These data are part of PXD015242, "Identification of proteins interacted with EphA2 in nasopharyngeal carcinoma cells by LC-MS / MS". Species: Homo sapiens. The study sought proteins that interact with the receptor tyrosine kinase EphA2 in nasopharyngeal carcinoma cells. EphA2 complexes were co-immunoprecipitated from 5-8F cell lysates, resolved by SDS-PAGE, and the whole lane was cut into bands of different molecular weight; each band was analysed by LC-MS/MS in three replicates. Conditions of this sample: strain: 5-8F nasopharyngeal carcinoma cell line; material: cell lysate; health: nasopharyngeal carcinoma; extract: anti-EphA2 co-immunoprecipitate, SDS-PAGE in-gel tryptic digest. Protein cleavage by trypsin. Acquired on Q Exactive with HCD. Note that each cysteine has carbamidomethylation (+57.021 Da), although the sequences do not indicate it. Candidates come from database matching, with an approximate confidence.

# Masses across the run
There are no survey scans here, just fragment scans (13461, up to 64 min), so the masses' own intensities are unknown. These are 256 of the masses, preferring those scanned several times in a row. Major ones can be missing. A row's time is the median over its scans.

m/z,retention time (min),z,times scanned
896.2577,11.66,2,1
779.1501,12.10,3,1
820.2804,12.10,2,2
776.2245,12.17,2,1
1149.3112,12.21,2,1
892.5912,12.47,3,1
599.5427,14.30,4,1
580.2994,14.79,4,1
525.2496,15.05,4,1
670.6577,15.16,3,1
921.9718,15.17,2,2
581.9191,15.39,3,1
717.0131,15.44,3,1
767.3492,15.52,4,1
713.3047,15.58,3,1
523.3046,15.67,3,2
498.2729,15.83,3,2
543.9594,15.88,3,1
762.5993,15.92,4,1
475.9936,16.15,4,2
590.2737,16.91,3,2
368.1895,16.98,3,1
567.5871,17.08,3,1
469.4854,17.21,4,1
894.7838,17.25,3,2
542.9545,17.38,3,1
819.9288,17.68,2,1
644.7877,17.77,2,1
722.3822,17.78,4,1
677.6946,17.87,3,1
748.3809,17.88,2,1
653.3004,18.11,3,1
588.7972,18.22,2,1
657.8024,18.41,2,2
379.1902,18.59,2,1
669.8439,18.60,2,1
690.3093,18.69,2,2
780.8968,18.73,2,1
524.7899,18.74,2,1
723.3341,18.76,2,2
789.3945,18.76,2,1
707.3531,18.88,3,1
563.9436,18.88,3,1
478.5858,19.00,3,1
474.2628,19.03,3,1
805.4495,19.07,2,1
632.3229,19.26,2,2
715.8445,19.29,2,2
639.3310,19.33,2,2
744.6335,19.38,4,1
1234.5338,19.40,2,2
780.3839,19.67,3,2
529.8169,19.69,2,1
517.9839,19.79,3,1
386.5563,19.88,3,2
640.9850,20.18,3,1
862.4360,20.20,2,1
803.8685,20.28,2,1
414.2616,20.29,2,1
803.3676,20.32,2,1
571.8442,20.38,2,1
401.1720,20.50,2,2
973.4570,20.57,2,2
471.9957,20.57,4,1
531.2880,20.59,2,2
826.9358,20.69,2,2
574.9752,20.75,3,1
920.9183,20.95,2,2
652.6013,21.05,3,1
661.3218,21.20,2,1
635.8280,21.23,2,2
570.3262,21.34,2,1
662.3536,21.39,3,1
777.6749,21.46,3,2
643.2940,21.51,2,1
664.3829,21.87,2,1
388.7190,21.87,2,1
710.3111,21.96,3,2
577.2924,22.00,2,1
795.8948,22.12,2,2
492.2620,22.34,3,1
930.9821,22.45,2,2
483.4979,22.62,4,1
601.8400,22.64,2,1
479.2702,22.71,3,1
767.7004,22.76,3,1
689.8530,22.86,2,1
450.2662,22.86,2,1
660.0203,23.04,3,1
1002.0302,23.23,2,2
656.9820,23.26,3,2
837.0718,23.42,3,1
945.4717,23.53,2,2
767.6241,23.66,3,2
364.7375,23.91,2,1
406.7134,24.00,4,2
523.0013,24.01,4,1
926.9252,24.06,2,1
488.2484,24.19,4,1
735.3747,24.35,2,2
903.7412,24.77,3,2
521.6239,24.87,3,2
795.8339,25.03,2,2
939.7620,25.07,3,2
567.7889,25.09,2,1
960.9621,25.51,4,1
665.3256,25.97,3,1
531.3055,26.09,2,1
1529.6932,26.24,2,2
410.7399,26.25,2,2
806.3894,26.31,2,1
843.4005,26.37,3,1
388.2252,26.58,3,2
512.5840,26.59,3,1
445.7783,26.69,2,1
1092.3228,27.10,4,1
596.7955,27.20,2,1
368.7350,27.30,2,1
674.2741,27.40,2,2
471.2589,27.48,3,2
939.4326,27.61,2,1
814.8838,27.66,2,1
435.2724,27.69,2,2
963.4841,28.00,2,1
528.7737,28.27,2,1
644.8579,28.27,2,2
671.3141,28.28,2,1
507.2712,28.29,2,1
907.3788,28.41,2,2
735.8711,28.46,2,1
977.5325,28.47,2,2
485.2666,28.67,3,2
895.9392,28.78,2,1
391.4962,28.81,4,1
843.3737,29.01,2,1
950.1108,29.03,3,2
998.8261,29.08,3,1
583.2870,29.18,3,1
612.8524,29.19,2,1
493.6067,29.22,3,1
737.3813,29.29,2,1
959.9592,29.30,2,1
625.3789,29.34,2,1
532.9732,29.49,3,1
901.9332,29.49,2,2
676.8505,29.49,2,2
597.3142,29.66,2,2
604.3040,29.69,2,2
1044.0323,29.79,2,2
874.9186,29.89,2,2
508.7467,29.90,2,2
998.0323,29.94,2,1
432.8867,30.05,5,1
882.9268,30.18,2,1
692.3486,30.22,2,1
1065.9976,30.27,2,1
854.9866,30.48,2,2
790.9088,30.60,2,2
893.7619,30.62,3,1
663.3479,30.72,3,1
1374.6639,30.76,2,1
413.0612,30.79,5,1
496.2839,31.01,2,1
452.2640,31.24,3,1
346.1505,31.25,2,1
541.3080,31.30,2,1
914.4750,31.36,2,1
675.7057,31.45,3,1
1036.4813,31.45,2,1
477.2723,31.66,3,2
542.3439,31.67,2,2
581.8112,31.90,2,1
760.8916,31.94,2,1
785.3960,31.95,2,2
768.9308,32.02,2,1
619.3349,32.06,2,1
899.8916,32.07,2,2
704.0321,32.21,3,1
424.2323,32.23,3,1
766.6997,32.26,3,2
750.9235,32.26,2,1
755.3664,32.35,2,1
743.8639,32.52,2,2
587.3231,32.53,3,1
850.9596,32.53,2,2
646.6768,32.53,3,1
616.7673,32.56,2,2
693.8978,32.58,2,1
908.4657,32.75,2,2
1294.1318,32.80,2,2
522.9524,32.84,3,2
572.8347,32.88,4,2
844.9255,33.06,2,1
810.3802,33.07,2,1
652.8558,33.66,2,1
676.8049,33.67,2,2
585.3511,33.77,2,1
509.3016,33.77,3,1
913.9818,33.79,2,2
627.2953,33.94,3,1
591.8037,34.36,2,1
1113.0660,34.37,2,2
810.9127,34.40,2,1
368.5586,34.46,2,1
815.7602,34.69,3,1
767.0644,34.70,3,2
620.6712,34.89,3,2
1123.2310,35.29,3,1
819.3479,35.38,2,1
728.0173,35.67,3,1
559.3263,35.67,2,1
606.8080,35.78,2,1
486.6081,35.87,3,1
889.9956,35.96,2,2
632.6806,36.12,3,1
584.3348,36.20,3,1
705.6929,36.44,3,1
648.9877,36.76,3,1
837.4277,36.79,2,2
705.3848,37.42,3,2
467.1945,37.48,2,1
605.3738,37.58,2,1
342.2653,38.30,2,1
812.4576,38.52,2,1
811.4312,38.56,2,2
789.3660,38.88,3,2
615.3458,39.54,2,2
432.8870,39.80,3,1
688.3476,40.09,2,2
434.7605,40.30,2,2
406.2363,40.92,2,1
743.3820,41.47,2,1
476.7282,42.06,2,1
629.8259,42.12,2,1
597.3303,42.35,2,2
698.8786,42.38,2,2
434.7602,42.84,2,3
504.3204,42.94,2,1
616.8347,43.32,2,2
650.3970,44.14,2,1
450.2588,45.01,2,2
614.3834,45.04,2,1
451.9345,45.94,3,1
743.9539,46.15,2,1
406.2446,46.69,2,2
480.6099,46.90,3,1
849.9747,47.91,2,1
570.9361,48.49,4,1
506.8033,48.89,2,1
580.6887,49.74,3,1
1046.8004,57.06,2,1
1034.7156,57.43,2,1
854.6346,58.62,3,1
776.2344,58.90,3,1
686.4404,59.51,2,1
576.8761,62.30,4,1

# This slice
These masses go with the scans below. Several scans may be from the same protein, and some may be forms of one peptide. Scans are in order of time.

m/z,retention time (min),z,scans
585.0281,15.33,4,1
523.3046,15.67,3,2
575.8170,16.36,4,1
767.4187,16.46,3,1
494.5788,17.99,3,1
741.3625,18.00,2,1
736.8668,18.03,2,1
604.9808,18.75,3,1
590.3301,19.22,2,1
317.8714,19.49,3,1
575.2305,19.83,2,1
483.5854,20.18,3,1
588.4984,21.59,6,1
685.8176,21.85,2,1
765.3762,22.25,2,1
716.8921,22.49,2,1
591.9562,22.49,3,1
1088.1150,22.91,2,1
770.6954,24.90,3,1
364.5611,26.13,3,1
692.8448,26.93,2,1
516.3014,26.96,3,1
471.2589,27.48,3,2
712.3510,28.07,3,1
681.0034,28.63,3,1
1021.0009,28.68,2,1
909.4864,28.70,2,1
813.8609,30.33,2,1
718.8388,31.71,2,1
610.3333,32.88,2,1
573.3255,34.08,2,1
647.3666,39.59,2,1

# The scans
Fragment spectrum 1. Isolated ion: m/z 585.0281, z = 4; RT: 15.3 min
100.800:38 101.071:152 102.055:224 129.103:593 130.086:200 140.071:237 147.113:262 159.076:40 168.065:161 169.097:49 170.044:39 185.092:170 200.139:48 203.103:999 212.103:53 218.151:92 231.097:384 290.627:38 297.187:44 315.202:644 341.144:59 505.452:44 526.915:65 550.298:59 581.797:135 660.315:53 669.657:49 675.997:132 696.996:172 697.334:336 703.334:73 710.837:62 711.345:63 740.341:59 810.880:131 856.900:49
Fragment assignments: 101.071: immonium Q | 102.055: immonium E | 129.103: y1-H2O | 130.086: y1-NH3 | 147.113: y1 | 169.097: int PA | 200.139: y2-H2O | 203.103: a2 | 218.151: y2 | 231.097: b2 | 315.202: y3 | 341.144: b3-H2O | 581.797: y10^2+ | 660.315: y17^3+ | 710.837: y12^2+ | 711.345: y12^2+ M+1 | 810.880: y14^2+
First choice: TEQTEKAEEETRM(ox)ENSLPAK - 0.90
Source protein: GRB10-interacting GYF protein 2 (GIGYF2, Q6Y7W6)

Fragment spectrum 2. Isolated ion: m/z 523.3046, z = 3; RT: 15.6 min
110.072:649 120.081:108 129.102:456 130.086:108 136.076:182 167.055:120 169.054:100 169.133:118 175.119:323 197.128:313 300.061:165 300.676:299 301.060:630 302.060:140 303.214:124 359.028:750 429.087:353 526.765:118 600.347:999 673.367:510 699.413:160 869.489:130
Fragment assignments: 136.076: immonium Y | 175.119: y1 | 300.676: y5^2+ | 303.214: y2 | 600.347: y5 | 673.367: b6 | 699.413: y6 | 869.489: b8
First choice: KVQPGYPVVPAEKR - 0.90
Source protein: A-kinase anchor protein 1, mitochondrial (AKAP1, Q92667)

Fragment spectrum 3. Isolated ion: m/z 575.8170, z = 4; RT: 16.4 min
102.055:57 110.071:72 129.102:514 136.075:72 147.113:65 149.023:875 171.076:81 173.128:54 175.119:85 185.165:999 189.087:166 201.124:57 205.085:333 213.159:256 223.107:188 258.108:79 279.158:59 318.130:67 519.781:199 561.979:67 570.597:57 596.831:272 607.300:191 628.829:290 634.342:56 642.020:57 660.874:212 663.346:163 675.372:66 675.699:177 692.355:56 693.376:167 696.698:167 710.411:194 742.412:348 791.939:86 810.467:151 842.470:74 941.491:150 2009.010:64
Fragment assignments: 102.055: immonium E | 175.119: y1 | 185.165: a2 | 213.159: b2 | 318.130: int SET | 561.979: y15^3+ | 596.831: y11-CH4SO^2+ | 628.829: y11^2+ | 696.698: y19^3+ | 710.411: y13-CH4SO^2+ | 742.412: y13^2+ | 791.939: y14^2+ | 810.467: y15-CH4SO^2+ | 842.470: y15^2+ | 941.491: y17-H2O^2+
First choice: IVTSSETVVKPM(ox)TRPQAVNAR - 0.90
Source protein: Unconventional myosin-Vc (MYO5C, Q9NQX4)

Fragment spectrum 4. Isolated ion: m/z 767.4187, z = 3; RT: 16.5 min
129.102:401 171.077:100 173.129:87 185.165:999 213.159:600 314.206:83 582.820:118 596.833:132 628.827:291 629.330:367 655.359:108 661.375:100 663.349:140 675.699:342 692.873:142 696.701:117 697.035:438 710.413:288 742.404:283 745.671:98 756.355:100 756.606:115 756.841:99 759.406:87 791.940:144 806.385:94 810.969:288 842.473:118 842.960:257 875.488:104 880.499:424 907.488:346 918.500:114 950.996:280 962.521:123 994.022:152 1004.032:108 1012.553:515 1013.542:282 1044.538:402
Same neutral mass as scan 3, in a different charge state and at about the same time. The peaks in common include scan 3's b2, y11^2+, y13^2+, y14^2+, y15^2+ and y19^3+.
Fragment assignments: 185.165: a2 | 213.159: b2 | 314.206: b3 | 628.827: y11^2+ | 629.330: y11^2+ M+1 | 692.873: y12^2+ | 696.701: y19^3+ | 710.413: y13-CH4SO^2+ | 742.404: y13^2+ | 791.940: y14^2+ | 842.473: y15^2+ | 962.521: b18-NH3^2+ | 994.022: y18^2+ | 1012.553: y9 | 1044.538: y19^2+
First choice: IVTSSETVVKPM(ox)TRPQAVNAR - 0.90
Source protein: Unconventional myosin-Vc (MYO5C, Q9NQX4)

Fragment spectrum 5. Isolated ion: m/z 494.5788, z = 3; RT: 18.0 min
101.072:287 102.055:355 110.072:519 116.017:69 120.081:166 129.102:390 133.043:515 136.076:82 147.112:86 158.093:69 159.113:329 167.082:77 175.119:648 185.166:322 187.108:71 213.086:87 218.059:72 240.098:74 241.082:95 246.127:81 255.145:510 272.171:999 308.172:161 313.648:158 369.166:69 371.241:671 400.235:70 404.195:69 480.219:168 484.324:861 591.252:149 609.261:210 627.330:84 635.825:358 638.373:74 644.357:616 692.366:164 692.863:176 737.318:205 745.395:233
Fragment assignments: 101.072: immonium Q | 102.055: immonium E | 110.072: immonium H | 133.043: immonium C(cam) | 158.093: y1-NH3 | 175.119: y1 | 255.145: y2-NH3 | 272.171: y2 | 308.172: b3 | 369.166: b7^2+ | 371.241: y3 | 480.219: b5 | 484.324: y4 | 591.252: b6-H2O | 609.261: b6 | 627.330: y5-NH3 | 644.357: y5 | 737.318: b7 | 745.395: y6
First choice: LGHGDEQTCLVPR - 0.99
Source protein: Inhibitor of Bruton tyrosine kinase (IBTK, Q9P2D0)

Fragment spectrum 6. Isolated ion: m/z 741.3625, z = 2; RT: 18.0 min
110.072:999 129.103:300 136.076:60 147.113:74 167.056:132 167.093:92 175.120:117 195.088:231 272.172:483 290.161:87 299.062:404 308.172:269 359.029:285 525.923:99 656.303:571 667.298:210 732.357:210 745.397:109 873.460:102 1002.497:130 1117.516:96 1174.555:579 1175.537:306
The same neutral mass as scan 5, at another charge and at about the same time. The peaks in common include scan 5's b3, y1, y2 and y6.
Fragment assignments: 110.072: immonium H | 167.093: int GH-CO | 175.120: y1 | 195.088: int GH | 272.172: y2 | 290.161: b3-H2O | 308.172: b3 | 656.303: y11^2+ | 732.357: parent-H2O^2+ | 745.397: y6 | 873.460: y7 | 1002.497: y8 | 1117.516: y9 | 1174.555: y10
First choice: LGHGDEQTCLVPR - 0.99
Source protein: Inhibitor of Bruton tyrosine kinase (IBTK, Q9P2D0)

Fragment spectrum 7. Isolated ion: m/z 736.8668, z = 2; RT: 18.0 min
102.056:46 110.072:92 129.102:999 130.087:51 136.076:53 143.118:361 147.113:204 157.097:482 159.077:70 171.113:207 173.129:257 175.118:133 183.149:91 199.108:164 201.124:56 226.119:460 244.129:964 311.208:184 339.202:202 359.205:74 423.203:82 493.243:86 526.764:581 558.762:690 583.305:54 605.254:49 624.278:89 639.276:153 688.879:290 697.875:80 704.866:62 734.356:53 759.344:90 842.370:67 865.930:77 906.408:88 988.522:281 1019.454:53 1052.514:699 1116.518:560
Fragment assignments: 102.056: immonium E | 110.072: immonium H | 129.102: a2 | 130.087: y1-NH3 | 147.113: y1 | 157.097: b2 | 173.129: int SI-CO | 201.124: int SI | 226.119: b3-H2O | 244.129: b3 | 339.202: b4-H2O | 493.243: y4 | 526.764: y9-CH4SO^2+ | 558.762: y9^2+ | 605.254: y5-NH3 | 624.278: int PLM(ox)HE | 704.866: parent-CH4SO^2+ | 759.344: y6 | 1052.514: y9-CH4SO | 1116.518: y9
First choice: GVSIPLM(ox)HEAM(ox)QK - 0.99
Source protein: GRB10-interacting GYF protein 2 (GIGYF2, Q6Y7W6)

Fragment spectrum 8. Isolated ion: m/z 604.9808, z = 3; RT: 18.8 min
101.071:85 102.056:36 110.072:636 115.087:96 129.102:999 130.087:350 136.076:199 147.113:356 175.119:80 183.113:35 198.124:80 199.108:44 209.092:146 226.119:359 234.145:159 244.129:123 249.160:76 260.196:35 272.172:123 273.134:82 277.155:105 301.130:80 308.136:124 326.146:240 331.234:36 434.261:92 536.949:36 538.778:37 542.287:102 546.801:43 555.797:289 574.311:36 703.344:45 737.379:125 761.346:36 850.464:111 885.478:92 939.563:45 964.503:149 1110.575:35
Fragment assignments: 101.071: immonium Q | 110.072: immonium H | 129.102: y1-H2O | 130.087: y1-NH3 | 136.076: immonium Y | 147.113: y1 | 198.124: int PQ-CO | 199.108: int TP | 226.119: int PQ | 234.145: y2 | 249.160: int YL-CO | 273.134: int HY-CO | 277.155: int YL | 301.130: int HY | 308.136: b3-H2O | 326.146: b3 | 434.261: y4 | 542.287: y14^3+ | 555.797: y10^2+ | 703.344: b6 | 885.478: y8
First choice: TSHYLTPQSNHLSLSK - 0.90
Source protein: Rapamycin-insensitive companion of mTOR (RICTOR, Q6R327)

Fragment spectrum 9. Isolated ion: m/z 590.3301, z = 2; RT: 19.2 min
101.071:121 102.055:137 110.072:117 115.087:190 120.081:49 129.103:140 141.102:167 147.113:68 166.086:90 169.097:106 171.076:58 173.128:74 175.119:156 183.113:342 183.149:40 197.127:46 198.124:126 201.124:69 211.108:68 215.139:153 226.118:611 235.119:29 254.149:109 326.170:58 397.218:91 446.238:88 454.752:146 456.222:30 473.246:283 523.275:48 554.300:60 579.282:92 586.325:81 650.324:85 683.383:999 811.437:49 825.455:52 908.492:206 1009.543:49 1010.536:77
Fragment assignments: 101.071: immonium Q | 141.102: int AP-CO | 169.097: int AP | 173.128: a2 | 175.119: y1 | 183.113: b2-H2O | 198.124: int PQ-CO | 201.124: b2 | 226.118: int PQ | 254.149: b3-H2O | 397.218: y7-H2O^2+ | 446.238: y8-NH3^2+ | 454.752: y8^2+ | 456.222: y4-NH3 | 473.246: y4 | 586.325: y5 | 683.383: y6 | 811.437: y7 | 908.492: y8
First choice: ISAPQPIPSNR - 0.99
Source protein: Inhibitor of Bruton tyrosine kinase (IBTK, Q9P2D0)

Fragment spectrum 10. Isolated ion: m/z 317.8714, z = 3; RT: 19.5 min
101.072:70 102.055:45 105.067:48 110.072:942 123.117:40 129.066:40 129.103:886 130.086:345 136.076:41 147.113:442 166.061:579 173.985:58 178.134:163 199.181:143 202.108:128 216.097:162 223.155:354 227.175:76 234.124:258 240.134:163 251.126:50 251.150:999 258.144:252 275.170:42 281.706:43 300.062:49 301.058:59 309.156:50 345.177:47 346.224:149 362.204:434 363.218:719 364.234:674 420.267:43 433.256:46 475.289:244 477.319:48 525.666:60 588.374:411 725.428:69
Fragment assignments: 101.072: immonium Q | 110.072: immonium H | 129.103: y1-H2O | 130.086: y1-NH3 | 147.113: y1 | 199.181: a2 | 216.097: int SQ | 223.155: int IH-CO | 227.175: b2 | 251.150: int IH | 258.144: y2-NH3 | 275.170: y2 | 345.177: y3-NH3 | 346.224: b3-H2O | 362.204: y3 | 363.218: y6^2+ | 364.234: b3 | 475.289: y4 | 477.319: b4 | 588.374: y5 | 725.428: y6
First choice: LIHLLSQK - 0.99
Source protein: Patatin-like phospholipase domain-containing protein 6 (PNPLA6, Q8IY17)

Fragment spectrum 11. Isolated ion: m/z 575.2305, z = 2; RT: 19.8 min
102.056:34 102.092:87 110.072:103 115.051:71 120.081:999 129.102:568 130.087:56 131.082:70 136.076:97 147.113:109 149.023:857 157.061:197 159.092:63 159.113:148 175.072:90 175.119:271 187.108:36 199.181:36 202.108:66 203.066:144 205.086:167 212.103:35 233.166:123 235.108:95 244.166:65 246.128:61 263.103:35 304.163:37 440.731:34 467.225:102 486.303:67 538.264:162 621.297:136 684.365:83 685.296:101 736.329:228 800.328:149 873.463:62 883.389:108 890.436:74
Fragment assignments: 102.056: immonium E | 120.081: immonium F | 136.076: immonium Y | 175.072: a2 | 175.119: y1 | 203.066: b2 | 304.163: y2 | 467.225: y3 | 538.264: y4 | 621.297: y5-CH4SO | 685.296: y5 | 736.329: y6-CH4SO | 800.328: y6 | 883.389: y7-CH4SO
First choice: SDFDM(ox)AYER - 0.99
Source protein: Patatin-like phospholipase domain-containing protein 6 (PNPLA6, Q8IY17)

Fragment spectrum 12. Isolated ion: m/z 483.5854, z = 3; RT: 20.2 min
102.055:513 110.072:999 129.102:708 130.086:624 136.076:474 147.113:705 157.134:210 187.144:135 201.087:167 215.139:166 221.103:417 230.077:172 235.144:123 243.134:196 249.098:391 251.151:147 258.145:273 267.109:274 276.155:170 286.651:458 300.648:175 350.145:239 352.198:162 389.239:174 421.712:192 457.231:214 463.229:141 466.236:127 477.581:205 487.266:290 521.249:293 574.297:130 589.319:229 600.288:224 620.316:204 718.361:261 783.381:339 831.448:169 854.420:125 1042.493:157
Fragment assignments: 102.055: a1 | 129.102: y1-H2O | 130.086: y1-NH3 | 147.113: y1 | 258.145: y2-H2O | 276.155: y2 | 389.239: y3 | 457.231: b7-H2O^2+ | 466.236: b7^2+ | 477.581: parent-H2O^3+ | 1042.493: b8-H2O
First choice: EEFQRLQELQ(deam)K - 0.85
Source protein: Protein FAM193A (FAM193A, P78312)

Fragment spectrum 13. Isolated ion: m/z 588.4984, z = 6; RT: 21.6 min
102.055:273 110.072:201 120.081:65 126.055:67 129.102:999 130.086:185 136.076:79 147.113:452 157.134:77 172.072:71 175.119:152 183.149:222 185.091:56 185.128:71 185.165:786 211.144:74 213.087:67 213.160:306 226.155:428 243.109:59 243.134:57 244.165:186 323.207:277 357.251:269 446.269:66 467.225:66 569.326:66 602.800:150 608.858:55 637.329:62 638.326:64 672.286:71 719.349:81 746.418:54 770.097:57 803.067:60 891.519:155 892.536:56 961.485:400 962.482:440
Fragment assignments: 102.055: immonium E | 129.102: y1-H2O | 130.086: y1-NH3 | 147.113: y1 | 226.155: b2 | 323.207: b3 | 357.251: y3 | 446.269: y8^2+ | 569.326: y5 | 608.858: b11^2+ | 770.097: y21^3+ | 891.519: y8
First choice: KPPPPTKVEELPPKPLEQGDETPKPPKPDPLK isolated at M+2 - 0.60
Source protein: Protein PRRC2A (PRRC2A, P48634), if the peptide is right

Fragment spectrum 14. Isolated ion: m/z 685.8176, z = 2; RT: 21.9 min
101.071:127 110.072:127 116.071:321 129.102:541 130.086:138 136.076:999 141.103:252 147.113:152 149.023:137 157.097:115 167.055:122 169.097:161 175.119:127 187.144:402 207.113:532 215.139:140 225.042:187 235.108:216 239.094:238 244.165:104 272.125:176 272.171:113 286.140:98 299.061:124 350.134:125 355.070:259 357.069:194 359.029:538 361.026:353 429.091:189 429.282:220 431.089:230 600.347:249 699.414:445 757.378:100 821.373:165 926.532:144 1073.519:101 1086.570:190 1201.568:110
Fragment assignments: 129.102: y1-H2O | 130.086: y1-NH3 | 136.076: immonium Y | 147.113: y1 | 207.113: a2 | 235.108: b2 | 350.134: b3 | 821.373: y7
First choice: YADSLNDANM(ox)LK - 0.90
Source protein: Unconventional myosin-Vc (MYO5C, Q9NQX4)

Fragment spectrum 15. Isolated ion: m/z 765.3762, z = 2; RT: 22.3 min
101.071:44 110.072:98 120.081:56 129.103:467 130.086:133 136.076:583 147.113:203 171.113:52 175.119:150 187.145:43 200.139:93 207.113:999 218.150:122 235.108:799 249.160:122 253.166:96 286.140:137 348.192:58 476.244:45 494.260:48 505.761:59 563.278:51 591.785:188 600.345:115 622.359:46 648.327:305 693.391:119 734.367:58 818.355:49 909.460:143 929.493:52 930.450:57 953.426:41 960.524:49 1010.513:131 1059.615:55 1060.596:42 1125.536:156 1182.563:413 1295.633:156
Fragment assignments: 120.081: immonium F | 129.103: y1-H2O | 130.086: y1-NH3 | 136.076: immonium Y | 147.113: y1 | 171.113: int LG | 200.139: y2-H2O | 207.113: a2 | 218.150: y2 | 235.108: b2 | 286.140: int LGD | 348.192: b3 | 476.244: y4-H2O | 494.260: y4 | 505.761: y9^2+ | 563.278: y10^2+ | 591.785: y11^2+ | 622.359: y5 | 648.327: y12^2+ | 693.391: y6 | 909.460: y8 | 1010.513: y9 | 1125.536: y10 | 1182.563: y11 | 1295.633: y12
First choice: AYLGDTSEAKEFAK - 0.99
Source protein: GRB10-interacting GYF protein 2 (GIGYF2, Q6Y7W6)

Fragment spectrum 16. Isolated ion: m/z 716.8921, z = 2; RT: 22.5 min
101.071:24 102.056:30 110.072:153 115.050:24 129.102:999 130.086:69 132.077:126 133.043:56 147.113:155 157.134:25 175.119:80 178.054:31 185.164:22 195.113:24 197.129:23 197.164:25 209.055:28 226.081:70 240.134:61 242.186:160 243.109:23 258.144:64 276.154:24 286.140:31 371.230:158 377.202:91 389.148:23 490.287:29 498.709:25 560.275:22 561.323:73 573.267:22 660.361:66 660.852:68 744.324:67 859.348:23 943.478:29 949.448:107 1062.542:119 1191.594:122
Fragment assignments: 102.056: immonium E | 129.102: y1-H2O | 130.086: y1-NH3 | 133.043: immonium C(cam) | 147.113: y1 | 242.186: b2 | 258.144: y2-H2O | 276.154: y2 | 371.230: b3 | 377.202: y3 | 389.148: int CEV | 490.287: y4 | 561.323: y5 | 943.478: b8 | 949.448: y8 | 1062.542: y9 | 1191.594: y10
First choice: LKEICEVALTEK - 0.99
Source protein: Inhibitor of Bruton tyrosine kinase (IBTK, Q9P2D0)

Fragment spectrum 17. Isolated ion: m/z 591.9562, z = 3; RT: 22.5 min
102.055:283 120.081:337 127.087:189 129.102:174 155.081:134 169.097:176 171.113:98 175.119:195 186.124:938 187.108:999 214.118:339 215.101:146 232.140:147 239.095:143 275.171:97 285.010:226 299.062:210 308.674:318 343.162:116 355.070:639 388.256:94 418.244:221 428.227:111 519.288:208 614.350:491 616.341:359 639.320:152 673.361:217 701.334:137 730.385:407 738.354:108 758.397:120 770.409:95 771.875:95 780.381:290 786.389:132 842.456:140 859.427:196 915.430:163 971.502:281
Fragment assignments: 102.055: immonium E | 120.081: immonium F | 127.087: int GP-CO | 155.081: int GP | 175.119: y1 | 187.108: a2 | 215.101: b2 | 232.140: y2 | 308.674: y6^2+ | 343.162: int GPTS | 418.244: y4 | 428.227: b4 | 519.288: y5 | 616.341: y6 | 639.320: b6 | 673.361: y7 | 730.385: y8 | 758.397: a7 | 780.381: y15^2+ | 786.389: b7 | 859.427: y9 | 915.430: b8
First choice: DVGRPNFEEGGPTSVGR - 0.99
Source protein: GRB10-interacting GYF protein 2 (GIGYF2, Q6Y7W6)

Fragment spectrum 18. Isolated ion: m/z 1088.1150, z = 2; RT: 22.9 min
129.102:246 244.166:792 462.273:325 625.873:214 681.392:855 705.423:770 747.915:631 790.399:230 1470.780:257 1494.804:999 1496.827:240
Fragment assignments: 129.102: y1-H2O | 244.166: y2 | 681.392: b7 | 705.423: y7 | 747.915: y16^2+ | 1470.780: b16 | 1494.804: y16
First choice: LKAEPAAPPAAPSTPAPPPAVPK - 0.60
Source protein: Protein PRRC2A (PRRC2A, P48634), if the peptide is right

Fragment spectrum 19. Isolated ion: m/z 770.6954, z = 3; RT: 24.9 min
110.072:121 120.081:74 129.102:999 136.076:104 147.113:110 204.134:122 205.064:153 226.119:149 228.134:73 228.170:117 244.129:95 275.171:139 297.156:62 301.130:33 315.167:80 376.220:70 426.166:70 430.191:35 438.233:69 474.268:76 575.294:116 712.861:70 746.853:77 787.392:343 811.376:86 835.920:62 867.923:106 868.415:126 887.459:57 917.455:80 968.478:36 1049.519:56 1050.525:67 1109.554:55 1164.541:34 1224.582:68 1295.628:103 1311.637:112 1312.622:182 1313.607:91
Fragment assignments: 129.102: y1-H2O | 147.113: y1 | 205.064: b2 | 244.129: y4-H2O^2+ | 275.171: y2 | 376.220: y3 | 746.853: y13^2+ | 811.376: y14^2+ | 835.920: y15-CH4SO^2+ | 867.923: y15^2+ | 917.455: y16^2+ | 1295.628: b13-CH4SO
First choice: M(ox)GGNTVIEGVNDRAEM(ox)VETQK - 0.90
Source protein: Unconventional myosin-Vc (MYO5C, Q9NQX4)
Looks chimeric with: DKADFCIIHYAGK, charge 2, m/z 769.38; its peaks: 204.134: y2 | 315.167: b3 | 430.191: b4 | 438.233: y4 | 575.294: y5

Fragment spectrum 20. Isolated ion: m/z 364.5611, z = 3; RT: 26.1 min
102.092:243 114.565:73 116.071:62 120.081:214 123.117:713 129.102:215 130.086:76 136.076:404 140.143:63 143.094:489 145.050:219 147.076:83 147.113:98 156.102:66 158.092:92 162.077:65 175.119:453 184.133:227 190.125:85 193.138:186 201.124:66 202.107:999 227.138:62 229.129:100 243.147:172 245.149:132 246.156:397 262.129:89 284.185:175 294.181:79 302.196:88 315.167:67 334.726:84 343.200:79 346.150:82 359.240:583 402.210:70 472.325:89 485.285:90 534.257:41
Fragment assignments: no assignments
First choice: no peptide assigned

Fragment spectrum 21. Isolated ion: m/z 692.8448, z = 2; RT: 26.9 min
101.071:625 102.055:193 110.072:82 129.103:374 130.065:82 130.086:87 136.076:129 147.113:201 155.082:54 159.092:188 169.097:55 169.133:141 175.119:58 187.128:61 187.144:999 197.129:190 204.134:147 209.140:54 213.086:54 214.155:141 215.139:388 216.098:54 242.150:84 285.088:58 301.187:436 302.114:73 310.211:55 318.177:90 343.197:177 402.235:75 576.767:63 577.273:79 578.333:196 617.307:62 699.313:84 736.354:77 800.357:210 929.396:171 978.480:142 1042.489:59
Fragment assignments: 101.071: immonium Q | 102.055: immonium E | 129.103: y1-H2O | 130.086: y1-NH3 | 147.113: y1 | 187.144: a2 | 197.129: b2-H2O | 214.155: int LQ-CO | 215.139: b2 | 242.150: int LQ | 318.177: y3 | 343.197: b3 | 576.767: y10-H2O^2+ | 577.273: y10-H2O^2+ M+1 | 699.313: y6 | 800.357: y7 | 929.396: y8 | 1042.489: y9
First choice: TLQLETSFM(ox)GNK - 0.99
Source protein: Rapamycin-insensitive companion of mTOR (RICTOR, Q6R327)

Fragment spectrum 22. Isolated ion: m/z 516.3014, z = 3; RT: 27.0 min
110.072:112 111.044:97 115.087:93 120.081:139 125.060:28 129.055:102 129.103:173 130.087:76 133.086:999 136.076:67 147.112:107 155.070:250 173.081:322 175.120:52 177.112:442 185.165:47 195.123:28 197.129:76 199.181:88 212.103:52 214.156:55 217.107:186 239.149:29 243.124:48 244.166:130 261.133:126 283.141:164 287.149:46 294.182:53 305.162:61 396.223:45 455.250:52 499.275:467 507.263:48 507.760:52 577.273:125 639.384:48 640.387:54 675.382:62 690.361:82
Fragment assignments: no assignments
First choice: unknown

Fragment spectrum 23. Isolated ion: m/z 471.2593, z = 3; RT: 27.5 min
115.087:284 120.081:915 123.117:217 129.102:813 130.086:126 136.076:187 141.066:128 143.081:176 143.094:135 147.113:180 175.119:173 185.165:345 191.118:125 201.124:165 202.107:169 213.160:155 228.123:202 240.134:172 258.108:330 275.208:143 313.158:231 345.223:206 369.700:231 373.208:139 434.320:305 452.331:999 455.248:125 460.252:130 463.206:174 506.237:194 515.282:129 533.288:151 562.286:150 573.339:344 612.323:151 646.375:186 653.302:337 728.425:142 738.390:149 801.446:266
Fragment assignments: 120.081: immonium F | 129.102: y1-H2O | 130.086: y1-NH3 | 147.113: y1 | 275.208: y2 | 506.237: b4 | 515.282: y4-H2O | 533.288: y4 | 646.375: y5 | 653.302: b5
First choice: SFRDFLLEEKK - 0.99
Source protein: Inhibitor of Bruton tyrosine kinase (IBTK, Q9P2D0)

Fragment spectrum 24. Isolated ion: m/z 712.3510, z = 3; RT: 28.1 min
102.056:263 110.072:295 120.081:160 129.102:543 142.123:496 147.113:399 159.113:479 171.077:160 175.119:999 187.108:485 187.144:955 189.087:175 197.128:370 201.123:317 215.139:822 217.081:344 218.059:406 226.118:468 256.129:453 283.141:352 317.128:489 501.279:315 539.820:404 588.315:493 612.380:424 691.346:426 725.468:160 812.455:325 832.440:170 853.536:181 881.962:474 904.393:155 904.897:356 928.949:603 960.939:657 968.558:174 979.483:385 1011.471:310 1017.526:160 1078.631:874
Fragment assignments: 102.056: immonium E | 175.119: y1 | 187.144: a2 | 197.128: b2-H2O | 215.139: b2 | 283.141: y4^2+ | 501.279: y4-CH4SO | 904.393: y14^2+ | 928.949: y15-CH4SO^2+ | 960.939: y15^2+ | 1011.471: y16^2+
First choice: LTLENRDLEEELDM(ox)KDR - 0.90
Source protein: Unconventional myosin-Vc (MYO5C, Q9NQX4)

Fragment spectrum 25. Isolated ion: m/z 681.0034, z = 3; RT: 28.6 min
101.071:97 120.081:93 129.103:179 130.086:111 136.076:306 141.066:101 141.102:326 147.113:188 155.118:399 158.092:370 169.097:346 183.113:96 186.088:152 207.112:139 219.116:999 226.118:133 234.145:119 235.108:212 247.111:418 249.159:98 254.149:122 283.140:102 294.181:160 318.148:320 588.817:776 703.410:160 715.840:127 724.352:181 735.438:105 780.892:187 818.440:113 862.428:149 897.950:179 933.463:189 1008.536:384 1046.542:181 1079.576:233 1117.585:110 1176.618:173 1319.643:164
Fragment assignments: 101.071: immonium Q | 129.103: y1-H2O | 130.086: y1-NH3 | 136.076: immonium Y | 147.113: y1 | 183.113: b2-CH4SO | 207.112: int AY-CO | 219.116: a2 | 234.145: y2 | 235.108: int AY | 247.111: b2 | 254.149: b3-CH4SO | 318.148: b3 | 703.410: y6 | 715.840: y13-NH3^2+ | 724.352: y13^2+ | 780.892: y14^2+ | 818.440: y7 | 862.428: y15^2+ | 897.950: y16^2+ | 933.463: y8 | 1046.542: y9 | 1117.585: y10 | 1319.643: y12
First choice: M(ox)VAYLQDSALDDERLASK - 0.99
Source protein: GRB10-interacting GYF protein 2 (GIGYF2, Q6Y7W6)

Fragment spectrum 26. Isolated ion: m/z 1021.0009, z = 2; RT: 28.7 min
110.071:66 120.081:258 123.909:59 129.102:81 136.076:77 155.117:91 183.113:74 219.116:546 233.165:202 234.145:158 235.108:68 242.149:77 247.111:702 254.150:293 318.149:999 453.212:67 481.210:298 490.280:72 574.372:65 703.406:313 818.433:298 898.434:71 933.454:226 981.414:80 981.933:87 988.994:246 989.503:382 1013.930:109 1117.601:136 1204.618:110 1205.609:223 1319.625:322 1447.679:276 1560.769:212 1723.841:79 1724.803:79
Same neutral mass as scan 25, in a different charge state and at about the same time. Shared peaks include scan 25's b2, b3, y2, y6, y7, y8, y10 and y12.
Fragment assignments: 129.102: y1-H2O | 136.076: immonium Y | 183.113: b2-CH4SO | 219.116: a2 | 234.145: y2 | 235.108: int AY | 242.149: int LQ | 247.111: b2 | 254.150: b3-CH4SO | 318.149: b3 | 453.212: a4 | 481.210: b4 | 574.372: y5 | 703.406: y6 | 818.433: y7 | 933.454: y8 | 988.994: parent-CH4SO^2+ | 989.503: parent-CH4SO^2+ M+1 | 1117.601: y10 | 1204.618: y11 | 1319.625: y12 | 1447.679: y13 | 1560.769: y14 | 1723.841: y15
First choice: M(ox)VAYLQDSALDDERLASK - 0.99
Source protein: GRB10-interacting GYF protein 2 (GIGYF2, Q6Y7W6)

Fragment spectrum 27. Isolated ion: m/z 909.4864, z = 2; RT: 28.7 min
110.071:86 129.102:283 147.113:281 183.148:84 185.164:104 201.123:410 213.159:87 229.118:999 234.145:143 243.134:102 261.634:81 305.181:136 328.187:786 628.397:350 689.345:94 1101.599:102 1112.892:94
Fragment assignments: 129.102: y1-H2O | 147.113: y1 | 185.164: int IV-CO | 201.123: a2 | 213.159: int IV | 229.118: b2 | 234.145: y2 | 243.134: int IE | 305.181: y3 | 328.187: b3 | 628.397: y6 | 689.345: y12^2+
First choice: DIVIEM(ox)EDTKPLLASK - 0.99
Source protein: Myoferlin (MYOF, Q9NZM1)

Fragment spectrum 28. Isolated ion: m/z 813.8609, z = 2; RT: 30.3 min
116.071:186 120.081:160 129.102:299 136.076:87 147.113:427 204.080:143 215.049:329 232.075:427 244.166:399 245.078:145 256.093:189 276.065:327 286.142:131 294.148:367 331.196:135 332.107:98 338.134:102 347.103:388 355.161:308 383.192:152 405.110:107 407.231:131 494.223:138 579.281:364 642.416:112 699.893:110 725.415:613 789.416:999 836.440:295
Fragment assignments: 120.081: immonium F | 129.102: y1-H2O | 147.113: y1 | 204.080: a2 | 232.075: b2 | 245.078: int DE | 276.065: int CD | 286.142: int LGD | 294.148: y2 | 332.107: int DES | 347.103: b3 | 383.192: int PLGD | 405.110: int CDE | 407.231: y3 | 579.281: y5 | 725.415: y7-CH4SO | 789.416: y7
First choice: ACDESFQPLGDIM(ox)K - 0.99
Source protein: GRB10-interacting GYF protein 2 (GIGYF2, Q6Y7W6)

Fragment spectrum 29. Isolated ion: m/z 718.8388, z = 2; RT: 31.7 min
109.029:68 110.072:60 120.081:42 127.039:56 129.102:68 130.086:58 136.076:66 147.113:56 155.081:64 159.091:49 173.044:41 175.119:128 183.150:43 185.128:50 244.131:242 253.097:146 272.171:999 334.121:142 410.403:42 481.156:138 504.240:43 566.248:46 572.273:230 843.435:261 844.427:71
Fragment assignments: 136.076: immonium Y | 159.091: immonium W | 175.119: y1 | 272.171: y2 | 334.121: b2 | 481.156: b3 | 572.273: int PPYVD | 843.435: y7
First choice: WM(ox)M(ox)IPPYVDPR - 0.98
Source protein: Protein PRRC2A (PRRC2A, P48634)

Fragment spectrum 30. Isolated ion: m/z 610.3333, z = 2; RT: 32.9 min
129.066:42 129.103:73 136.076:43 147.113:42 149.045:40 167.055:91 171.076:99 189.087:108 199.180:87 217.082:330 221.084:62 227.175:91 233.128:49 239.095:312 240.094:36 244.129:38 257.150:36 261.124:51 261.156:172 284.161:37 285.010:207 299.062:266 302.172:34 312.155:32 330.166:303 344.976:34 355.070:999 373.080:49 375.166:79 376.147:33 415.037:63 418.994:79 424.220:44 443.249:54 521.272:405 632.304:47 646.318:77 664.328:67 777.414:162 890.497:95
Fragment assignments: 129.103: y1-H2O | 147.113: y1 | 189.087: a2 | 217.082: b2 | 244.129: y2-NH3 | 261.156: y2 | 302.172: a3 | 312.155: b3-H2O | 330.166: b3 | 443.249: b4 | 777.414: y7 | 890.497: y8
First choice: TDILSLTSQNK - 0.95; or TDILLSTSQNK - 0.05
Source protein: Zinc finger protein 280B (ZNF280B, Q86YH2)

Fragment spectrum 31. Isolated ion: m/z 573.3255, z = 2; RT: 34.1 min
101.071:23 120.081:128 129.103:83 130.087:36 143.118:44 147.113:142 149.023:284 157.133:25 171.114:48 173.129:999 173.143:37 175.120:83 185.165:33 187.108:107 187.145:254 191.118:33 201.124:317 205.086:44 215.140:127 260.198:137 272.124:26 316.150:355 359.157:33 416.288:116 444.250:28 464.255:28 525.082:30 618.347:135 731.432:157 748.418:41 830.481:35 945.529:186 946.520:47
Fragment assignments: 129.103: y1-H2O | 130.087: y1-NH3 | 147.113: y1 | 173.129: a2 | 201.124: b2 | 260.198: y2 | 272.124: int DGV | 316.150: b3 | 359.157: int SDGV | 416.288: y4 | 618.347: y6 | 731.432: y7 | 945.529: y9
First choice: SLDVLSDGVLK - 0.99
Source protein: Inhibitor of Bruton tyrosine kinase (IBTK, Q9P2D0)

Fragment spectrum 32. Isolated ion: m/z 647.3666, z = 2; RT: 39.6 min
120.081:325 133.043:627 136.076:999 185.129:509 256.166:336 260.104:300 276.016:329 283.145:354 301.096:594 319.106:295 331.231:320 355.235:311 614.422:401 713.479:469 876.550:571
Fragment assignments: 133.043: immonium C(cam) | 136.076: immonium Y | 185.129: int IA | 260.104: int CV | 301.096: b3-H2O | 319.106: b3 | 331.231: y3 | 355.235: int GLIA | 614.422: y6 | 713.479: y7 | 876.550: y8
First choice: GTCVYVLGLIAK - 0.90
Source protein: Rapamycin-insensitive companion of mTOR (RICTOR, Q6R327)

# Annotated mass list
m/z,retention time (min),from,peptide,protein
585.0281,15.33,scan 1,TEQTEKAEEETRM(ox)ENSLPAK,GIGYF2
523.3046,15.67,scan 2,KVQPGYPVVPAEKR,AKAP1
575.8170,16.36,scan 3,IVTSSETVVKPM(ox)TRPQAVNAR,MYO5C
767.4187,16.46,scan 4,IVTSSETVVKPM(ox)TRPQAVNAR,MYO5C
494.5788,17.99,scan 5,LGHGDEQTCLVPR,IBTK
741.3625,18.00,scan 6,LGHGDEQTCLVPR,IBTK
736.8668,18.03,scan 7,GVSIPLM(ox)HEAM(ox)QK,GIGYF2
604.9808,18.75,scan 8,TSHYLTPQSNHLSLSK,RICTOR
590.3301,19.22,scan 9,ISAPQPIPSNR,IBTK
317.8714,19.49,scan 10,LIHLLSQK,PNPLA6
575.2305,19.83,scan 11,SDFDM(ox)AYER,PNPLA6
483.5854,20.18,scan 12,EEFQRLQELQ(deam)K,FAM193A
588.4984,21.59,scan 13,KPPPPTKVEELPPKPLEQGDETPKPPKPDPLK isolated at M+2 (uncertain),"PRRC2A, if the peptide is right"
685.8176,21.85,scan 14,YADSLNDANM(ox)LK,MYO5C
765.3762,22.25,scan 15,AYLGDTSEAKEFAK,GIGYF2
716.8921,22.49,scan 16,LKEICEVALTEK,IBTK
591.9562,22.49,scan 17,DVGRPNFEEGGPTSVGR,GIGYF2
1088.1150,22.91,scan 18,LKAEPAAPPAAPSTPAPPPAVPK (uncertain),"PRRC2A, if the peptide is right"
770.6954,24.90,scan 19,M(ox)GGNTVIEGVNDRAEM(ox)VETQK,MYO5C
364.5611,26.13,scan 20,unlabelled,-
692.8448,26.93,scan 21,TLQLETSFM(ox)GNK,RICTOR
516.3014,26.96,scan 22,unlabelled,-
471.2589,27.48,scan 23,SFRDFLLEEKK,IBTK
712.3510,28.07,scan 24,LTLENRDLEEELDM(ox)KDR,MYO5C
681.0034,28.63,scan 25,M(ox)VAYLQDSALDDERLASK,GIGYF2
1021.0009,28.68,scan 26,M(ox)VAYLQDSALDDERLASK,GIGYF2
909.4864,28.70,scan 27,DIVIEM(ox)EDTKPLLASK,MYOF
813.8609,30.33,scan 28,ACDESFQPLGDIM(ox)K,GIGYF2
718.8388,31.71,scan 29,WM(ox)M(ox)IPPYVDPR,PRRC2A
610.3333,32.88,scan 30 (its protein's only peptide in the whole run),TDILSLTSQNK,ZNF280B (rests on one peptide)
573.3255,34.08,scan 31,SLDVLSDGVLK,IBTK
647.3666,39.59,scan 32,GTCVYVLGLIAK,RICTOR

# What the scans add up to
- Scans 1, 7, 15, 17, 25, 26 and 28: 6 peptides of GRB10-interacting GYF protein 2 (GIGYF2, Q6Y7W6). These scans cover residues 176-192, 402-421, 498-515, 523-535, 572-585 and 1176-1189 of its 1299 residues.
- Scans 3, 4, 14, 19 and 24: 4 peptides of Unconventional myosin-Vc (MYO5C, Q9NQX4). These scans cover residues 288-308, 378-398, 1313-1329 and 1406-1417 of its 1742 residues.
- Scans 5, 6, 9, 16, 23 and 31: 5 peptides of Inhibitor of Bruton tyrosine kinase (IBTK, Q9P2D0). These scans cover residues 209-221, 859-870, 911-921, 1088-1098 and 1203-1213 of its 1353 residues.
- Scans 8, 21 and 32: 3 peptides of Rapamycin-insensitive companion of mTOR (RICTOR, Q6R327). These scans cover residues 966-977, 1156-1167 and 1266-1281 of its 1708 residues.
- Scans 10 and 11: 2 peptides of Patatin-like phospholipase domain-containing protein 6 (PNPLA6, Q8IY17). These scans cover residues 434-442 and 742-749 of its 1375 residues.